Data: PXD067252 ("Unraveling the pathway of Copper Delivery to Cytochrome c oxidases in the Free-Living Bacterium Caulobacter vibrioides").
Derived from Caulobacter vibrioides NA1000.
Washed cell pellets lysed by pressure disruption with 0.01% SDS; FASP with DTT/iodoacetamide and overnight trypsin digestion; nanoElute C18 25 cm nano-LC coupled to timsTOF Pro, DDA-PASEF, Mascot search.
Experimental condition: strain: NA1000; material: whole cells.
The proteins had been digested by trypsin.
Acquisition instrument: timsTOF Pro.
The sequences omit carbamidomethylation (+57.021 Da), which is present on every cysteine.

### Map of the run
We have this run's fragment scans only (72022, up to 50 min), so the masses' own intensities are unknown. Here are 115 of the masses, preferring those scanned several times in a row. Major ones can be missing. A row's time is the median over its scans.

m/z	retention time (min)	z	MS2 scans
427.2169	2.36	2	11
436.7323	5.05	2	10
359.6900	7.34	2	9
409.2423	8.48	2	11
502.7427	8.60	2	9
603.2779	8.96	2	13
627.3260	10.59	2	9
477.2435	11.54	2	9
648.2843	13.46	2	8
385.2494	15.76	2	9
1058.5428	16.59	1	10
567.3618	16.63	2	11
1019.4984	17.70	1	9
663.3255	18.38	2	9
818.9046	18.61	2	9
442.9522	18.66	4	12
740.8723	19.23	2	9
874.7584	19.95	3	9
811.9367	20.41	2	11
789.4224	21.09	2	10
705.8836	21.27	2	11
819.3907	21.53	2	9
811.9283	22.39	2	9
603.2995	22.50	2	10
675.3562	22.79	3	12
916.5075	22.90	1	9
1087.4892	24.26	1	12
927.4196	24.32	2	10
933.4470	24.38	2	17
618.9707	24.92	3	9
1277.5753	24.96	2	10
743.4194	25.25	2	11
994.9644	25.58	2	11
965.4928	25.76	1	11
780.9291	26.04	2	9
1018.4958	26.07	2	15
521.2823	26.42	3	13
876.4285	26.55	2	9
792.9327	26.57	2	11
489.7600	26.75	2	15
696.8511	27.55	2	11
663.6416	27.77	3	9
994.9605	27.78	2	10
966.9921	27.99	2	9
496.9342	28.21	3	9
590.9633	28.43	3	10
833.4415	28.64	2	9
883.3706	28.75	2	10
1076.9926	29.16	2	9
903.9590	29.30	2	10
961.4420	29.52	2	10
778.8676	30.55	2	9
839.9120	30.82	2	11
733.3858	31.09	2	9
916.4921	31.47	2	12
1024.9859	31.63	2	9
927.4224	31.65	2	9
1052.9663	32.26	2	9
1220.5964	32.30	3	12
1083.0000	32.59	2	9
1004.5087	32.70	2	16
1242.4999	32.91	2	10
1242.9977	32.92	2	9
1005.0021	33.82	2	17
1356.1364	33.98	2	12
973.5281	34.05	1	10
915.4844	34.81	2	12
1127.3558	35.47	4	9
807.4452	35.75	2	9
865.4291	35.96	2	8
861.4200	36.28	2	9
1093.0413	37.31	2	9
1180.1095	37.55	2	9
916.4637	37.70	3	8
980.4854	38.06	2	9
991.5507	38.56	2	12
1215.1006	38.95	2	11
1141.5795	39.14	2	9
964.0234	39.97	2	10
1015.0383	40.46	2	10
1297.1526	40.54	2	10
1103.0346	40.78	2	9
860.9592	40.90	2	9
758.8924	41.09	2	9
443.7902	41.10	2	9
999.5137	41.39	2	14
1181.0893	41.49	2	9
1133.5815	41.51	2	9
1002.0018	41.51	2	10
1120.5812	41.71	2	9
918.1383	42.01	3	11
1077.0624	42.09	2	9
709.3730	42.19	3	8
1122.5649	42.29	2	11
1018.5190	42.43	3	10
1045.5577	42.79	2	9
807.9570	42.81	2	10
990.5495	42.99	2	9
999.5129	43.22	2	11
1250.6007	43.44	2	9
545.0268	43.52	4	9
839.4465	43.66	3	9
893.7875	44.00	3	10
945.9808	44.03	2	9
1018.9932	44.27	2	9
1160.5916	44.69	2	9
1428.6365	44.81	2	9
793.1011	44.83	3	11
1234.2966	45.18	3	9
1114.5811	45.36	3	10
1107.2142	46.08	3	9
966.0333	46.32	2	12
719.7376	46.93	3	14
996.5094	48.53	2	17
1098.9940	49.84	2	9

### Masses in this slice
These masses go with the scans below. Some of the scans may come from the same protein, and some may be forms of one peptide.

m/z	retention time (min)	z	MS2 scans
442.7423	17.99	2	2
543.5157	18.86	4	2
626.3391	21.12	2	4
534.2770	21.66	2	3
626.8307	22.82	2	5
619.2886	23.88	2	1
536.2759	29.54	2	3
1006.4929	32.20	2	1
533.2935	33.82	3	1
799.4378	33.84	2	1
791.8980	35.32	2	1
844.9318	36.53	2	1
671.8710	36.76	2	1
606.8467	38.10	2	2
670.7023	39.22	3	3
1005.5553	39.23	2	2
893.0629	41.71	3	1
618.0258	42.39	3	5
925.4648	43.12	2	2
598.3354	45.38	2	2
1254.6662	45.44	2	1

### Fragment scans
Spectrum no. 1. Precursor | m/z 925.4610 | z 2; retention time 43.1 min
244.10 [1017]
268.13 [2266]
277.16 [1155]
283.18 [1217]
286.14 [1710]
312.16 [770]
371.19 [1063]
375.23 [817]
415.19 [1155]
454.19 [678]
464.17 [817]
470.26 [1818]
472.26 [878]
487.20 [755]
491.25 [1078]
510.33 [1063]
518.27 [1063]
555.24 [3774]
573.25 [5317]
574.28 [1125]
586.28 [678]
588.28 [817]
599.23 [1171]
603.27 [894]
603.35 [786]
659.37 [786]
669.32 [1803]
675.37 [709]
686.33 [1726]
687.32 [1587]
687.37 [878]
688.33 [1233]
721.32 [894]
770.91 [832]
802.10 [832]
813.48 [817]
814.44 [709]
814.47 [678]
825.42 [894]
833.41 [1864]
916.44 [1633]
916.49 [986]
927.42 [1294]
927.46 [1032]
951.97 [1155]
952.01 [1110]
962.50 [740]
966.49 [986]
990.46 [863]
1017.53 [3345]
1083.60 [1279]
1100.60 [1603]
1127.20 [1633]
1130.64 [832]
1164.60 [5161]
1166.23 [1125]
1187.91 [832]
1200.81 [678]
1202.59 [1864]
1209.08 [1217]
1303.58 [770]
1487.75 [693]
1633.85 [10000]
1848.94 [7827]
Top candidate: TDPTSAIFGM[+15.9949]PILDVEK (confidence 99%)
Matched peaks: y15 = 1633.85; b6 = 573.25; y10 = 1164.60; b6-H2O = 555.24; y9 = 1017.53; b8 = 833.41; b7 = 686.33; a3 = 286.14; p-H2O^2+ = 916.44; y10-CH4SO = 1100.60; b4 = 415.19; y10-NH3^2+ = 574.28; y3 = 375.23; y7 = 813.48; y5 = 603.35

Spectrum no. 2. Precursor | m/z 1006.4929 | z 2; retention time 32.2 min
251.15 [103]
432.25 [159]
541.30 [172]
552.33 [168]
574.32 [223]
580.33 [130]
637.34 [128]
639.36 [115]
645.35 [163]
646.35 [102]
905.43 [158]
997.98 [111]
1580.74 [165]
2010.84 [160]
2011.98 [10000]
Top candidate: HIMVVGHYGCGGVAAAIDGK (confidence 90%)
Matched peaks: p = 2011.98; y6 = 574.32; a5 = 552.33; b16 = 1580.74; y7 = 645.35; y4 = 432.25; b5 = 580.33; b6 = 637.34; p-NH3^2+ = 997.98; b2 = 251.15

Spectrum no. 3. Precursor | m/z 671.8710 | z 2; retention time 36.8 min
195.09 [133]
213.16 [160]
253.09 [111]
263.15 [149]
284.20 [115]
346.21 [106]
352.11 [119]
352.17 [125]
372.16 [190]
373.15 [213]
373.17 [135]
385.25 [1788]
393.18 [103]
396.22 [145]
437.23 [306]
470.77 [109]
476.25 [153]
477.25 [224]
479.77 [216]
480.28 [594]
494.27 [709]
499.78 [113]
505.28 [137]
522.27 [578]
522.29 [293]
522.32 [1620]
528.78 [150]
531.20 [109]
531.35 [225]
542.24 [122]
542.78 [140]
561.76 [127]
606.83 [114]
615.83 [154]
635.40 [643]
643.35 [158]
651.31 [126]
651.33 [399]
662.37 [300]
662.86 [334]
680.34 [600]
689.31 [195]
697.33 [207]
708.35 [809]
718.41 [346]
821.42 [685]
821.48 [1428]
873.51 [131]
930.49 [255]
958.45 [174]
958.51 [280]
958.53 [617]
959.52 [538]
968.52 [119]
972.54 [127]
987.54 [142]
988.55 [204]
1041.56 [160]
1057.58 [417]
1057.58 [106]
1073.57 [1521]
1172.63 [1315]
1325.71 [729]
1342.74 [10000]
Top candidate: GLVDHWLHPIR (confidence 99%)
Matched peaks: p = 1342.74; y3 = 385.25; y4 = 522.32; y8 = 1073.57; y6 = 821.48; y9 = 1172.63; b6 = 708.35; a5 = 494.27; b7 = 821.42; y5 = 635.40; y7 = 958.53; b5 = 522.27; p-H2O^2+ = 662.86; int(HWL) = 437.23; b8 = 958.51; a8 = 930.49; y7^2+ = 479.77; y10^2+ = 643.35; y8-NH3^2+ = 528.78; y4-NH3 = 505.28

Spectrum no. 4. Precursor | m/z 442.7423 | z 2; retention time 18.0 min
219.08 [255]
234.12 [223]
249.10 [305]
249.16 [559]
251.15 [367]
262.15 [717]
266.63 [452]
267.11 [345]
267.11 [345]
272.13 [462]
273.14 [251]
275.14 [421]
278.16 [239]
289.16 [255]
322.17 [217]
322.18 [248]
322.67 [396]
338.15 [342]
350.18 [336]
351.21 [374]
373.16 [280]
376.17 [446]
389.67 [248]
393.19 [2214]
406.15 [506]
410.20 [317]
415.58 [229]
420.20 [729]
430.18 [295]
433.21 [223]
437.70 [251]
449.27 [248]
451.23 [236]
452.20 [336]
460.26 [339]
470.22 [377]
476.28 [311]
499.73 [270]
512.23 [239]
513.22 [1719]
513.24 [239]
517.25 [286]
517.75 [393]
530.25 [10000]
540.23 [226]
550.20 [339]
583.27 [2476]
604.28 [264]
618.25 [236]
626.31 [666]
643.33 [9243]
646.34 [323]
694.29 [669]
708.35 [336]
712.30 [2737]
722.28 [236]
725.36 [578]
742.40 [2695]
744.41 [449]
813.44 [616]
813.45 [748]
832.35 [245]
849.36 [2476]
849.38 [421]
Top candidate: AAVIHMSR (confidence 99%)
Matched peaks: y4 = 530.25; y5 = 643.33; y6 = 742.40; y3 = 393.19; y4-NH3 = 513.22; y2 = 262.15; y5-NH3 = 626.31; y7 = 813.44; y6-NH3 = 725.36; y3-NH3 = 376.17; int(MS) = 219.08; y4-H2O = 512.23; y5^2+ = 322.17
Further peaks fit a co-eluting peptide: KYLAHEYMNR/3 at m/z 442.22, with y2 = 289.16; y3 = 420.20; b4 = 476.28; y5 = 712.30; y6 = 849.36

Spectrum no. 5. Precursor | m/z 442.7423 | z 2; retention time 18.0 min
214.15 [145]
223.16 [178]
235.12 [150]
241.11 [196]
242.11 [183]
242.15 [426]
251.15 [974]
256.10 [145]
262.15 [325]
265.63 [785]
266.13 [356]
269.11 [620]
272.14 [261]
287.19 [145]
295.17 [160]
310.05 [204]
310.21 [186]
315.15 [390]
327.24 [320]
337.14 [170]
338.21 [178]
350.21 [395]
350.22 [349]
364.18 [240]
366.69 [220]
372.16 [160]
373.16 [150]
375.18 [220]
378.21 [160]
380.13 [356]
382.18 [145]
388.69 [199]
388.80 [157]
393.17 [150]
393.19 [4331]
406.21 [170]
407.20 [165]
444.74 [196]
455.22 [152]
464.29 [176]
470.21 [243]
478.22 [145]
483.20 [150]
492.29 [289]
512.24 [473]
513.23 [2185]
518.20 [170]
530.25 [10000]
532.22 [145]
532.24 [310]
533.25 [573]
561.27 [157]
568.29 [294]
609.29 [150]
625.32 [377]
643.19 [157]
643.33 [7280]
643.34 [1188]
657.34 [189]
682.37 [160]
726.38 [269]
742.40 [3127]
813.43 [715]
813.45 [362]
The same precursor as scan 4 and at about the same time. The peaks in common include that scan's y2, y3, y4, y5, y6 and y7.
Top candidate: AAVIHMSR (confidence 99%)
Matched peaks: y4 = 530.25; y5 = 643.33; y3 = 393.19; y6 = 742.40; y4-NH3 = 513.23; int(IH) = 251.15; y4^2+ = 265.63; y7 = 813.43; int(HM) = 269.11; y4-H2O = 512.24; b3 = 242.15; y5-H2O = 625.32; y2 = 262.15; b5 = 492.29; y3-H2O = 375.18; int(HM-CO) = 241.11; a5 = 464.29; a3 = 214.15

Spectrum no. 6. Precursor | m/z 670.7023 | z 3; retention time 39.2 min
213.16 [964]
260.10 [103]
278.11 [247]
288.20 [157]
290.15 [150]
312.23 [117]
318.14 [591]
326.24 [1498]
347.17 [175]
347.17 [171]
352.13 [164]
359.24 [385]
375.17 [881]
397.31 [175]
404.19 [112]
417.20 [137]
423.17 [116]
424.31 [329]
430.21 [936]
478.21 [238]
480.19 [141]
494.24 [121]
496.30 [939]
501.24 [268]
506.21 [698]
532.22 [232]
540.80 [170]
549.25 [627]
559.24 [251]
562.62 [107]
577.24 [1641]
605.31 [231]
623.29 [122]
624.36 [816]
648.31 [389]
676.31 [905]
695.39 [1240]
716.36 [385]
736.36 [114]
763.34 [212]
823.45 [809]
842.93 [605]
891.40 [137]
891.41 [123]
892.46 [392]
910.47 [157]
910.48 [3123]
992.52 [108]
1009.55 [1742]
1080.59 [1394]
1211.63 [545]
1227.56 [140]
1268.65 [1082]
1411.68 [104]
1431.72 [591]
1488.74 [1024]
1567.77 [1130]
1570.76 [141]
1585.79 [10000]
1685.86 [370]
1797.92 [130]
Top candidate: VIIVPGYGMAVSQAQHALR (confidence 99%)
Matched peaks: y15 = 1585.79; y8 = 910.48; y9 = 1009.55; int(PGYGMA) = 577.24; b3 = 326.24; y10 = 1080.59; y6 = 695.39; y15-H2O = 1567.77; y12 = 1268.65; y14 = 1488.74; b2 = 213.16; y4 = 496.30; int(PGYG) = 375.17; y5 = 624.36; y7 = 823.45; int(PGYGM) = 506.21; y16^2+ = 842.93; int(PGY) = 318.14; y13 = 1431.72; y11 = 1211.63; y13^2+ = 716.36; y3 = 359.24; int(GYG) = 278.11; y10^2+ = 540.80; int(YGM) = 352.13; y2 = 288.20; y17 = 1797.92; int(YGMA) = 423.17; y14-NH3^2+ = 736.36; y9-NH3 = 992.52; int(GMA) = 260.10

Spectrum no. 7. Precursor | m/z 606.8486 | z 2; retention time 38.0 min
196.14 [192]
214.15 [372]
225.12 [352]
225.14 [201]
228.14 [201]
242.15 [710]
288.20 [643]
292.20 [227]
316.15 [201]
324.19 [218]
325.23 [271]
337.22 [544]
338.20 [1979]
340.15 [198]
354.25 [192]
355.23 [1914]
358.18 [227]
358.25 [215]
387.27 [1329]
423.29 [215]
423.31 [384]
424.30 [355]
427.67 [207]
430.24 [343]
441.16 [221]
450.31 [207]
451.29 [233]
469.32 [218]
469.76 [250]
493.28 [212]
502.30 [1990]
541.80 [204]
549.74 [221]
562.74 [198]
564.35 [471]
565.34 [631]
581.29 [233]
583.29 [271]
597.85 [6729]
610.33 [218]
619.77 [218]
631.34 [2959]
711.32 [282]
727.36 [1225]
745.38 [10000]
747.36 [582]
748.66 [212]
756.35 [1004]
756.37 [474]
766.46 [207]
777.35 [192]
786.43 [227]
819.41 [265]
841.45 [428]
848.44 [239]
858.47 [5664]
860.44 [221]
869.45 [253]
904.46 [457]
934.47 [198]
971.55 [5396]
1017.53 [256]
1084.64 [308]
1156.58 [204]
Top candidate: QLLINEDVLR (confidence 99%)
Matched peaks: y6 = 745.38; p-H2O^2+ = 597.85; y7 = 858.47; y8 = 971.55; y5 = 631.34; y4 = 502.30; b3-NH3 = 338.20; b3 = 355.23; y3 = 387.27; b2 = 242.15; y2 = 288.20; b5-NH3 = 565.34; b3-H2O = 337.22; b5-H2O = 564.35; a2 = 214.15; b2-NH3 = 225.12; y9 = 1084.64; b4-NH3 = 451.29; b4-H2O = 450.31; int(IN) = 228.14

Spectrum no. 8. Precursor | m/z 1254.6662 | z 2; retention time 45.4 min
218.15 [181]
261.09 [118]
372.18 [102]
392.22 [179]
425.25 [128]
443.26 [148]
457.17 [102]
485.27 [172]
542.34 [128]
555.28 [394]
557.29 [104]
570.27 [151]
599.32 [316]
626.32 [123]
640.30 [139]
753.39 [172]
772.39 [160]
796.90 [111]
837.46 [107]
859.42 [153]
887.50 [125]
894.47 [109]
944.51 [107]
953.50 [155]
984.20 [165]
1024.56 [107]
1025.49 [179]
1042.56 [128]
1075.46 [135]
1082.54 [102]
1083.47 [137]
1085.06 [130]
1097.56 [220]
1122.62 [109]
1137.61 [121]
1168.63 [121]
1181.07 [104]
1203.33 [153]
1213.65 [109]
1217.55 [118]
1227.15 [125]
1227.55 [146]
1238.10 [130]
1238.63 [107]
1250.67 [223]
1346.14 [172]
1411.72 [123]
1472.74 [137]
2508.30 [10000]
Top candidate: GGGSIINTASIAGLQAGFGPLAYSSAK (confidence 90%)
Matched peaks: p = 2508.30; y5 = 555.28; b7 = 599.32; y11 = 1097.56; y2 = 218.15; y4 = 392.22; b6 = 485.27; b9-H2O = 753.39; b11-H2O = 953.50; b12 = 1042.56; y6 = 626.32; b12-H2O = 1024.56; b5 = 372.18; b13-NH3 = 1082.54

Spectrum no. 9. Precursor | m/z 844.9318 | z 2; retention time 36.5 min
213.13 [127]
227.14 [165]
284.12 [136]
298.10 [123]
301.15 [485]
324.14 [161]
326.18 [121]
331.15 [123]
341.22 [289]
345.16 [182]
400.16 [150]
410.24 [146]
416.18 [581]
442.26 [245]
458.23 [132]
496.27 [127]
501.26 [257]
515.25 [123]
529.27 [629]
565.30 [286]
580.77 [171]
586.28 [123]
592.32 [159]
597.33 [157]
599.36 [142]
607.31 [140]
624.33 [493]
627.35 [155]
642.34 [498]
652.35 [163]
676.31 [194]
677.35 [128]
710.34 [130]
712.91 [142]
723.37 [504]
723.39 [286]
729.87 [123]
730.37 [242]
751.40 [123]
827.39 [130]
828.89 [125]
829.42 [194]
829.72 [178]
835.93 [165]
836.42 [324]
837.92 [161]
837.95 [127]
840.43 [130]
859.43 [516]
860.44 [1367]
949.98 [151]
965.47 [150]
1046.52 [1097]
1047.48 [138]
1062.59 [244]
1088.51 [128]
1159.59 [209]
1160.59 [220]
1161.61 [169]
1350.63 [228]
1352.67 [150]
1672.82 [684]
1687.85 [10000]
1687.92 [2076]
Top candidate: not identified

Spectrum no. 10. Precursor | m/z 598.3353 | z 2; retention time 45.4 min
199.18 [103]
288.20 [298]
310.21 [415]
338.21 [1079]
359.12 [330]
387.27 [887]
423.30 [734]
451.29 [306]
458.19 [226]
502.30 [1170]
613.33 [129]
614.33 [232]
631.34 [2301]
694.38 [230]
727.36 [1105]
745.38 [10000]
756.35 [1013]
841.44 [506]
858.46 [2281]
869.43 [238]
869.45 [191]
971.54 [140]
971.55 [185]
Against scan 7, this peptide measures about 17.03 Da lighter. Recurring here: scan 7's y2, y3, y4, y5, y6, y7 and y8. Moved by the same mass: scan 7's b3 to 338.21.
Top candidate: [-17.0265]-QLLINEDVLR (confidence 99%)
Matched peaks: y6 = 745.38; y5 = 631.34; y7 = 858.46; y4 = 502.30; b3 = 338.21; y3 = 387.27; a4 = 423.30; y7-NH3 = 841.44; a3 = 310.21; int(NED) = 359.12; b4 = 451.29; y2 = 288.20; b6 = 694.38; int(NEDV) = 458.19; y8 = 971.55; y5-H2O = 613.33

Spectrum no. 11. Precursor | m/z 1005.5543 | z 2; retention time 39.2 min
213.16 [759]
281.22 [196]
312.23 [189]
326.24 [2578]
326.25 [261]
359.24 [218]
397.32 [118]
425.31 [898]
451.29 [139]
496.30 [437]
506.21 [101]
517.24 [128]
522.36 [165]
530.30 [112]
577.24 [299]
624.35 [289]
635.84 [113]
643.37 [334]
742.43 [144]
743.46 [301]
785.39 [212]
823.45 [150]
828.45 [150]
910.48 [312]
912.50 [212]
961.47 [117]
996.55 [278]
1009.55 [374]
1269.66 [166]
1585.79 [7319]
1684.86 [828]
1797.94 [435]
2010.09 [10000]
Same neutral mass as scan 6, at another charge and at about the same time. The peaks in common include scan 6's y3, y4, y5, y7, y8, y9, y15 and y17.
Top candidate: VIIVPGYGMAVSQAQHALR (confidence 99%)
Matched peaks: p = 2010.09; y15 = 1585.79; b3 = 326.24; b4 = 425.31; y16 = 1684.86; b2 = 213.16; y4 = 496.30; y17 = 1797.94; y9 = 1009.55; y8 = 910.48; int(PGYGMA) = 577.24; y5 = 624.35; p-H2O^2+ = 996.55; y3 = 359.24; b9-H2O = 912.50; b5 = 522.36; y7 = 823.45; a4 = 397.32; int(PGYGM) = 506.21

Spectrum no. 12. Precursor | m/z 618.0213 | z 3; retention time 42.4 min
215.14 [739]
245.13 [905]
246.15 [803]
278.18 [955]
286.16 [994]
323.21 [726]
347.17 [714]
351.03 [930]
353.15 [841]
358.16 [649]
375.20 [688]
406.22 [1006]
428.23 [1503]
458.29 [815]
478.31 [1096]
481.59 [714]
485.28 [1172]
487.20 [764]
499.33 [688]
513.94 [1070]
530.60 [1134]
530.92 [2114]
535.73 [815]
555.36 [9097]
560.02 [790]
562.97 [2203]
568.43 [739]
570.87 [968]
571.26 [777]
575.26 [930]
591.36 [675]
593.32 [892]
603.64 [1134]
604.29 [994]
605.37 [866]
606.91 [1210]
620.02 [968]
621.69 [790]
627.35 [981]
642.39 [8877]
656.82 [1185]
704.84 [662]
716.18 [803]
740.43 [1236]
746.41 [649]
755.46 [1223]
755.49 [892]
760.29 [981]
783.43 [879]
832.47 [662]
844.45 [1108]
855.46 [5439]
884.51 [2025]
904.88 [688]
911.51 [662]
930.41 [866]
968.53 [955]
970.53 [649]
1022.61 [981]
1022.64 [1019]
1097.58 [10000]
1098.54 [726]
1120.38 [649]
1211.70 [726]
Top candidate: IRVEELDLELSPVLAR (confidence 99%)
Matched peaks: b9 = 1097.58; y5 = 555.36; y6 = 642.39; b7 = 855.46; y8 = 884.51; b7^2+ = 428.23; b6 = 740.43; b5 = 627.35; y5^2+ = 278.18; b8 = 968.53; y7 = 755.49; y14-NH3^2+ = 783.43; y2 = 246.15; int(EELD) = 487.20

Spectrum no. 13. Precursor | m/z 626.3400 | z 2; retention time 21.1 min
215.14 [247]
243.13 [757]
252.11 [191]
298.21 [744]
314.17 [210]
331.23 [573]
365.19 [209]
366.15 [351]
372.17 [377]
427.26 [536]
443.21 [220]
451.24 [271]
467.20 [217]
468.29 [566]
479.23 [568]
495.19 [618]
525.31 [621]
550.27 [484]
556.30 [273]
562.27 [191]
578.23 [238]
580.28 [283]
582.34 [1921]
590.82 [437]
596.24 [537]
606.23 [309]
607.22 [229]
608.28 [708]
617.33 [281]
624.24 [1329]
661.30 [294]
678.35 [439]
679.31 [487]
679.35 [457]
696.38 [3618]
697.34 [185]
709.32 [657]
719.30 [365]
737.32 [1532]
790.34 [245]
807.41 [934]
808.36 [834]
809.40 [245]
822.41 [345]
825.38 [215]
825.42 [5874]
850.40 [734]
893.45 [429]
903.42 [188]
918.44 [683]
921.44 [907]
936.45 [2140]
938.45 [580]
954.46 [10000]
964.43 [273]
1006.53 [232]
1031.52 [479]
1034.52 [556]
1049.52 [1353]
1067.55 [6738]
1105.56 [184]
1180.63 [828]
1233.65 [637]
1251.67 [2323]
Top candidate: ALIEENGGHIAK (confidence 99%)
Matched peaks: y9 = 954.46; y10 = 1067.55; y8 = 825.42; y7 = 696.38; p = 1251.67; y9-H2O = 936.45; y6 = 582.34; y8-H2O = 807.41; b9 = 921.44; y11 = 1180.63; int(IE) = 243.13; b3 = 298.21; y5 = 525.31; y3 = 331.23; y4 = 468.29; b10 = 1034.52; b4 = 427.26; y7-NH3 = 679.35; y11^2+ = 590.82; a9 = 893.45; int(IEE) = 372.17; int(NGGH) = 366.15; p-H2O^2+ = 617.33; b5 = 556.30; int(IE-CO) = 215.14; a10 = 1006.53; int(GGHI) = 365.19; int(GGH) = 252.11; b11 = 1105.56

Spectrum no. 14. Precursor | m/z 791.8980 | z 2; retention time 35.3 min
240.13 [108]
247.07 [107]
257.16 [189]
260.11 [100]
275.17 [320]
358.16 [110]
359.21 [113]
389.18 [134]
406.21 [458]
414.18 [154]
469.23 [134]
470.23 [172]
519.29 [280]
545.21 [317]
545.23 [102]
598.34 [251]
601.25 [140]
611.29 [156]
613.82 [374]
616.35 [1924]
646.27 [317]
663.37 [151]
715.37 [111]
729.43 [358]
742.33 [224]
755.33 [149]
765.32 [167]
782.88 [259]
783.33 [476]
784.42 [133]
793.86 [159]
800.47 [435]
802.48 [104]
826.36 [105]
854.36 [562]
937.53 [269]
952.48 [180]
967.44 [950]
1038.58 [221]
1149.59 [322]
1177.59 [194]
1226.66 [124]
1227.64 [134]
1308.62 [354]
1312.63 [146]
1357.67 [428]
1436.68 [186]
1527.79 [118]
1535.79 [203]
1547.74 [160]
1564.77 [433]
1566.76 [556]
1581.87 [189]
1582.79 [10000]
Top candidate: GPAMGMTHALPLMQK (confidence 99%)
Matched peaks: p = 1582.79; y5 = 616.35; b10 = 967.44; b9 = 854.36; b8 = 783.33; y3 = 406.21; y7 = 800.47; y12 = 1357.67; y11^2+ = 613.82; y6 = 729.43; b13 = 1308.62; a12 = 1149.59; y2 = 275.17; b7 = 646.27; y4 = 519.29; y8 = 937.53; p-H2O^2+ = 782.88; y9 = 1038.58; b12 = 1177.59; y2-H2O = 257.16; b14 = 1436.68; b8-H2O = 765.32; b5 = 414.18; a8 = 755.33; y3-NH3 = 389.18; a9 = 826.36; b6 = 545.23; int(AMG) = 260.11

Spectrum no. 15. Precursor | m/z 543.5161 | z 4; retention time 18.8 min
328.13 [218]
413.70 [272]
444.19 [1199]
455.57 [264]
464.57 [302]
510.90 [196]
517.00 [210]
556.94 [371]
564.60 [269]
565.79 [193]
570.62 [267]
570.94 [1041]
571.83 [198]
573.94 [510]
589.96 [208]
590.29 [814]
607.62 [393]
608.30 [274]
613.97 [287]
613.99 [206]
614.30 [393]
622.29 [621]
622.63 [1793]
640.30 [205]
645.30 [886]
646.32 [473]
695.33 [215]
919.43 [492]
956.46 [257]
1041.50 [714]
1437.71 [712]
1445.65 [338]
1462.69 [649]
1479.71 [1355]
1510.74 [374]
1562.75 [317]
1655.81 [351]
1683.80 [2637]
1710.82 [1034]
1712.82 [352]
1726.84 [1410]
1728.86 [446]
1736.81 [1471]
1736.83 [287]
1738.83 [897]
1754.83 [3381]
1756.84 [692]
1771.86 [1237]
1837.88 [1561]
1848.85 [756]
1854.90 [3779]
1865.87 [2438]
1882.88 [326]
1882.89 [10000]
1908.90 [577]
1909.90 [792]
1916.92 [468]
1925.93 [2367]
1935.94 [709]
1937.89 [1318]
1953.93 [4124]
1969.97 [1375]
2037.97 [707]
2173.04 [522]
Top candidate: DRGDRPERPREDFGAQAQA (confidence 99%)
Matched peaks: b16 = 1882.89; b17 = 1953.93; a16 = 1854.90; b15 = 1754.83; b14 = 1683.80; b16-NH3 = 1865.87; a17 = 1925.93; a15 = 1726.84; b12 = 1479.71; b4 = 444.19; int(PREDF) = 645.30; b18^2+ = 1041.50; b17-H2O = 1935.94; b12-NH3 = 1462.69; a14 = 1655.81; y17-NH3 = 1882.88; b15-H2O = 1736.83; b7^2+ = 413.70; b11^3+ = 455.57

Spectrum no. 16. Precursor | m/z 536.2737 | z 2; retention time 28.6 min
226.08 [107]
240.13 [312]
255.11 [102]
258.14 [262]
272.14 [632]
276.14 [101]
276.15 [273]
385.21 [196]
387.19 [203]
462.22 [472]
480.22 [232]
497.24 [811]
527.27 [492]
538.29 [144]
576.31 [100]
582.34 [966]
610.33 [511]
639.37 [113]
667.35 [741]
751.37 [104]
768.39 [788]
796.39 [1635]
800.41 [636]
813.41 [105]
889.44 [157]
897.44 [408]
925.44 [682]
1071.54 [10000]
Top candidate: none found

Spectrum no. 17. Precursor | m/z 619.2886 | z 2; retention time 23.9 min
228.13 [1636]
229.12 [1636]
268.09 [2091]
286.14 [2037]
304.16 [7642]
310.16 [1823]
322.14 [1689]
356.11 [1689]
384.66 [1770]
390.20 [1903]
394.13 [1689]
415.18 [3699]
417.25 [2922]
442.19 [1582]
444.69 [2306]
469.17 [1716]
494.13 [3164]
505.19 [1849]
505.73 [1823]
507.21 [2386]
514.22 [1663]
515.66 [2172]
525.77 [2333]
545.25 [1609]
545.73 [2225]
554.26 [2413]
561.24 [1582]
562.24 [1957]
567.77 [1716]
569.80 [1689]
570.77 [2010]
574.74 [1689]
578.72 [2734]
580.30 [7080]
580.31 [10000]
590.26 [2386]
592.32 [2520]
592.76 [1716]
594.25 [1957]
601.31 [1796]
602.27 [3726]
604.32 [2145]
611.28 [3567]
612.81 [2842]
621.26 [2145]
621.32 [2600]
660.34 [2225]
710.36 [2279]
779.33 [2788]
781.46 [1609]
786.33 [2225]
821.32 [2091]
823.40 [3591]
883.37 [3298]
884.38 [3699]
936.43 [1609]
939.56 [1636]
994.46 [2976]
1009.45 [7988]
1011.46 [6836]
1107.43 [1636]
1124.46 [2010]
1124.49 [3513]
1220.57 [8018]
Top candidate: IDADNEYIER (confidence 99%)
Matched peaks: y4 = 580.31; y8 = 1009.45; y2 = 304.16; b4 = 415.18; y6 = 823.40; y9 = 1124.49; y3 = 417.25; b7 = 821.32; b2 = 229.12

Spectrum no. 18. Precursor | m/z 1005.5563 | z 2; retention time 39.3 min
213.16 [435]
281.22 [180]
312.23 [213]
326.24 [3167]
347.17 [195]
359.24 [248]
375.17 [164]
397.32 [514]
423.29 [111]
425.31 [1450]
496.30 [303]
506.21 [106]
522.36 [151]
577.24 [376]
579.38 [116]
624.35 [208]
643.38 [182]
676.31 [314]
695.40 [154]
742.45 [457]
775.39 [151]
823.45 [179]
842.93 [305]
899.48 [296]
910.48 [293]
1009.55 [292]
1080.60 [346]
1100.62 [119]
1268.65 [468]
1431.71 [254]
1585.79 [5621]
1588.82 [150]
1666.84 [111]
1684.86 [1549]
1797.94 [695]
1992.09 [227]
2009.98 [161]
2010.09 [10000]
The same precursor as scan 11 and at about the same time. Shared peaks include that scan's y4, y5, y7, y8, y9, y15, y16 and y17.
Top candidate: VIIVPGYGMAVSQAQHALR (confidence 99%)
Matched peaks: p = 2010.09; y15 = 1585.79; b3 = 326.24; y16 = 1684.86; b4 = 425.31; y17 = 1797.94; a4 = 397.32; y12 = 1268.65; b7 = 742.45; b2 = 213.16; int(PGYGMA) = 577.24; y10 = 1080.60; y16^2+ = 842.93; y4 = 496.30; y17^2+ = 899.48; y8 = 910.48; y9 = 1009.55; y13 = 1431.71; y3 = 359.24; y5 = 624.35; y7 = 823.45; int(PGYG) = 375.17; y6 = 695.40; b5 = 522.36; b11 = 1100.62; b6 = 579.38; y16-H2O = 1666.84; int(PGYGM) = 506.21

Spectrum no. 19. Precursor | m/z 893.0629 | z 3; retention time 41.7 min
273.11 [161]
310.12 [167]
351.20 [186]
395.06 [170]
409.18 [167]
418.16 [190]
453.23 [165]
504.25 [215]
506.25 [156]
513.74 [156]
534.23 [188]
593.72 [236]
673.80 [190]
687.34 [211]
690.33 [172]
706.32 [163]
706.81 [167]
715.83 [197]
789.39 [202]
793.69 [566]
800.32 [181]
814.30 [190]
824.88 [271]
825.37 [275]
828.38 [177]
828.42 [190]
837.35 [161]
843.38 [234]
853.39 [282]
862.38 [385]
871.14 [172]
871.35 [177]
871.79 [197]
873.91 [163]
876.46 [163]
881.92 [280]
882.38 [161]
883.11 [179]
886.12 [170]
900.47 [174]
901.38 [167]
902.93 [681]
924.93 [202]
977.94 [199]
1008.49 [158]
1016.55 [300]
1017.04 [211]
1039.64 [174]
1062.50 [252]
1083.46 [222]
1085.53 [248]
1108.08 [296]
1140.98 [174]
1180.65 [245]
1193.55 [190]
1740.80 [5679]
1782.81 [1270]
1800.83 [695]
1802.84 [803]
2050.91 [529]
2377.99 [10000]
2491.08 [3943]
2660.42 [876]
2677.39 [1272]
Top candidate: SVLPDDSDAEEVDLMAHYWSQNR (confidence 90%)
Matched peaks: y20 = 2377.99; y21 = 2491.08; y17 = 2050.91; y6 = 853.39; y13^2+ = 824.88; y18^2+ = 1083.46; y4 = 504.25; y15^2+ = 924.93; y19^2+ = 1140.98; y5 = 690.33; int(LMAH) = 453.23; b9-H2O = 882.38

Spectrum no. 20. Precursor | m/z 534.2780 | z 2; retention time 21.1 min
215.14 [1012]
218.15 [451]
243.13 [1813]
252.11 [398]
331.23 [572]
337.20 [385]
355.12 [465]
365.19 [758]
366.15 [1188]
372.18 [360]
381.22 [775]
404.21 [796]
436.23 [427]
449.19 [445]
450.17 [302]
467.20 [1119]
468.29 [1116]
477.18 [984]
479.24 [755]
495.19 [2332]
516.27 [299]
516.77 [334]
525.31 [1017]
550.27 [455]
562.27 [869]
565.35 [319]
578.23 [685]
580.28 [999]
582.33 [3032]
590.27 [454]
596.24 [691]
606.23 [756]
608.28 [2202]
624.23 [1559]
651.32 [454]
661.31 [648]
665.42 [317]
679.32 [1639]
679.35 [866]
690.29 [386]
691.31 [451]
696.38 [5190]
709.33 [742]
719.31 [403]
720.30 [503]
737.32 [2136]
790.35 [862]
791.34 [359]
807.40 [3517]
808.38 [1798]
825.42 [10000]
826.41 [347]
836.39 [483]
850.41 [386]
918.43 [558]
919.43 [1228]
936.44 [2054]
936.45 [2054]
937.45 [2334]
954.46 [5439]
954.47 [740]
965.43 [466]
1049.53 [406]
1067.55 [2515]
Against scan 13, this peptide measures about 184.12 Da lighter. Recurring here: that scan's y3, y4, y5, y6, y7, y8 and y9. Moved by the same mass: that scan's b4 to 243.13 (b2 here), b5 to 372.18 (b3 here), b9 to 737.32 (b7 here), b10 to 850.41 (b8 here).
Top candidate: IEENGGHIAK (confidence 99%)
Matched peaks: y8 = 825.42; y9 = 954.46; y7 = 696.38; y8-H2O = 807.40; y6 = 582.33; p = 1067.55; y9-H2O 13C = 937.45; b7 = 737.32; y9-H2O = 936.45; b2 = 243.13; int(NGGH) = 366.15; y4 = 468.29; y5 = 525.31; a2 = 215.14; y7-NH3 = 679.35; y8-H2O^2+ = 404.21; int(GGHI) = 365.19; a7 = 709.33; y3 = 331.23; b7-NH3 = 720.30; y2 = 218.15; b7-H2O = 719.31; b8 = 850.41; b3 = 372.18

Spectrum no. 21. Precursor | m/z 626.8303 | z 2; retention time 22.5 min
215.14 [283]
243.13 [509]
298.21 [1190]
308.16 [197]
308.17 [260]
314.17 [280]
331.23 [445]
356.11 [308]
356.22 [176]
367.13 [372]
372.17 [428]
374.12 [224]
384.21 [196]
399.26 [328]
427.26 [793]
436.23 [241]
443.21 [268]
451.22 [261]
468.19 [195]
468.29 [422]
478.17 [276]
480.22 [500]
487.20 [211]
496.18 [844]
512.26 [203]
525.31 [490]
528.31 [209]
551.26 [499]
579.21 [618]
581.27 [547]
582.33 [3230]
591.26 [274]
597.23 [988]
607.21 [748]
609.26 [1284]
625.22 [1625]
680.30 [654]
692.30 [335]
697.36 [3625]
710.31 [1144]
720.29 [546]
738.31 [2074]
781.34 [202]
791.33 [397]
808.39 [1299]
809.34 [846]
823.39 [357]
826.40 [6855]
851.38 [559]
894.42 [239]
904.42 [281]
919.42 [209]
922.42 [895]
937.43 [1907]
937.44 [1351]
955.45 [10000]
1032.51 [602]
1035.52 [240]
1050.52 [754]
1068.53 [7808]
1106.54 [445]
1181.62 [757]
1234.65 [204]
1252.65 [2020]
Compared with scan 13, the neutral mass is about 0.98 Da heavier. The peaks in common include scan 13's b3, b4, y3, y4, y5 and y6. Moved by the same mass: scan 13's b9 to 922.42, b10 to 1035.52, b11 to 1106.54, y7 to 697.36, y8 to 826.40.
Top candidate: ALIEEN[+0.9840]GGHIAK (confidence 99%)
Matched peaks: y9 = 955.45; y10 = 1068.53; y8 = 826.40; y7 = 697.36; y6 = 582.33; p = 1252.65; y9-H2O = 937.44; y8-H2O = 808.39; b3 = 298.21; b9 = 922.42; b4 = 427.26; y11 = 1181.62; y10-H2O = 1050.52; int(IE) = 243.13; y5 = 525.31; y3 = 331.23; b11 = 1106.54; int(IEE) = 372.17; y4 = 468.29; int(N[+0.9840]GGH) = 367.13; a4 = 399.26; int(EEN[+0.9840]-H2O) = 356.11; int(IE-CO) = 215.14; b9-H2O = 904.42; int(GHI) = 308.17; b10 = 1035.52; a9 = 894.42; int(EEN[+0.9840]) = 374.12; int(IEEN[+0.9840]) = 487.20; int(LIE) = 356.22

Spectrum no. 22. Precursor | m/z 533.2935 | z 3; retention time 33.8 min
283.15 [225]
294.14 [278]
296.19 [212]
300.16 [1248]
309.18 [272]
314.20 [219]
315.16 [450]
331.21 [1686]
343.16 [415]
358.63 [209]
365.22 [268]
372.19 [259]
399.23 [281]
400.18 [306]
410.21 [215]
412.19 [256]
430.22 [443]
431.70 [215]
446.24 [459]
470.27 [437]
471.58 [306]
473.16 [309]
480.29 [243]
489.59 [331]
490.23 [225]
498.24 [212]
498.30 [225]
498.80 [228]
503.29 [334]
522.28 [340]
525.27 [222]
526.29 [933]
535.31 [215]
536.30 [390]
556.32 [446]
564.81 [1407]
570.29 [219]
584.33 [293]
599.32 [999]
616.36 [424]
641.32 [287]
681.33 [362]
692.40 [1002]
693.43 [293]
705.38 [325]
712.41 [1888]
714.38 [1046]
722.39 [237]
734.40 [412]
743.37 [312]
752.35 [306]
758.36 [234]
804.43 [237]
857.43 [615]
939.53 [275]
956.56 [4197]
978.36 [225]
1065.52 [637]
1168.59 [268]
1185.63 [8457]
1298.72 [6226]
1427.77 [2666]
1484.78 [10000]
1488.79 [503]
Top candidate: IGELGGDGGLIAVDRR (confidence 99%)
Matched peaks: y15 = 1484.78; y12 = 1185.63; y13 = 1298.72; y9 = 956.56; y14 = 1427.77; y6-NH3 = 712.41; y2 = 331.21; y11^2+ = 564.81; b3 = 300.16; y14^2+ = 714.38; y5-NH3 = 599.32; y3 = 446.24; b5 = 470.27; y5 = 616.36; y15-NH3^2+ = 734.40; y10^2+ = 536.30; b8-H2O = 681.33; y14-H2O^2+ = 705.38; int(IAVD) = 399.23; y9-NH3 = 939.53; y6^2+ = 365.22; y12-NH3 = 1168.59; y2-NH3 = 314.20

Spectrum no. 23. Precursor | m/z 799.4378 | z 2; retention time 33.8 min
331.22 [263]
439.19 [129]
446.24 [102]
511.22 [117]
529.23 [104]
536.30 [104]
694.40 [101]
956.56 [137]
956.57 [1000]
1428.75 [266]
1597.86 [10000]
Same neutral mass as scan 22, at another charge and at about the same time. Shared peaks include that scan's y2, y3, y9 and y10^2+.
Top candidate: IGELGGDGGLIAVDRR (confidence 90%)
Matched peaks: p = 1597.86; y2 = 331.22; y9 = 956.56; y10^2+ = 536.30; y3 = 446.24

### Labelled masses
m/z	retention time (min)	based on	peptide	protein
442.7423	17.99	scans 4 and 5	AAVIHMSR	D-xylose 1-dehydrogenase (A0A0H3C5X9)
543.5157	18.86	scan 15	DRGDRPERPREDFGAQAQA	rpsF
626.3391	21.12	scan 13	ALIEENGGHIAK	rpsF
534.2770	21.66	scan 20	IEENGGHIAK	rpsF
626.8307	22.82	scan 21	ALIEEN[+0.9840]GGHIAK	rpsF
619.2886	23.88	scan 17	IDADNEYIER	pssZ
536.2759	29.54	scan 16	no label	-
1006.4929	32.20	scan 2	HIMVVGHYGCGGVAAAIDGK	Carbonic anhydrase (A0A0H3CC78)
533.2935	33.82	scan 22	IGELGGDGGLIAVDRR	Isoaspartyl peptidase (A0A0H3C7D4)
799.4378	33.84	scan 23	IGELGGDGGLIAVDRR	Isoaspartyl peptidase (A0A0H3C7D4)
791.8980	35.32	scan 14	GPAMGMTHALPLMQK	D-xylose 1-dehydrogenase (A0A0H3C5X9)
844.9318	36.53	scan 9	no label	-
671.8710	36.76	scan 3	GLVDHWLHPIR	Carbonic anhydrase (A0A0H3CC78)
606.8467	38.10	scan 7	QLLINEDVLR	rpsF
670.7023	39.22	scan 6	VIIVPGYGMAVSQAQHALR	NAD(P) transhydrogenase subunit beta (A0A0H3CEU9)
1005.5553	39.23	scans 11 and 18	VIIVPGYGMAVSQAQHALR	NAD(P) transhydrogenase subunit beta (A0A0H3CEU9)
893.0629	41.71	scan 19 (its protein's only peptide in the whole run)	SVLPDDSDAEEVDLMAHYWSQNR	Uncharacterized protein (A0A0H3C5R9) (rests on one peptide)
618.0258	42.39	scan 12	IRVEELDLELSPVLAR	rpsF
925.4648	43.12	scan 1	TDPTSAIFGM[+15.9949]PILDVEK	NAD(P) transhydrogenase subunit beta (A0A0H3CEU9)
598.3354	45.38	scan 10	[-17.0265]-QLLINEDVLR	rpsF
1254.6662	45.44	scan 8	GGGSIINTASIAGLQAGFGPLAYSSAK	D-xylose 1-dehydrogenase (A0A0H3C5X9)

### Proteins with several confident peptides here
- Scans 1, 6, 11 and 18: 2 peptides of NAD(P) transhydrogenase subunit beta (CCNA_03412, A0A0H3CEU9). These scans cover residues 319-337 and 410-426 of its 472 residues.
- Scans 2 and 3: 2 peptides of Carbonic anhydrase (CCNA_03684, A0A0H3CC78). These scans cover residues 90-109 and 112-122 of its 222 residues.
- Scans 4, 5, 8 and 14: 3 peptides of D-xylose 1-dehydrogenase (CCNA_00092, A0A0H3C5X9). These scans cover residues 116-130 and 132-166 of its 296 residues.
- Scans 7, 10, 12, 13, 15, 20 and 21: 5 peptides of Small ribosomal subunit protein bS6 (rpsF, B8GVN6). These scans cover residues 28-39, 78-87, 91-106 and 108-126 of its 126 residues.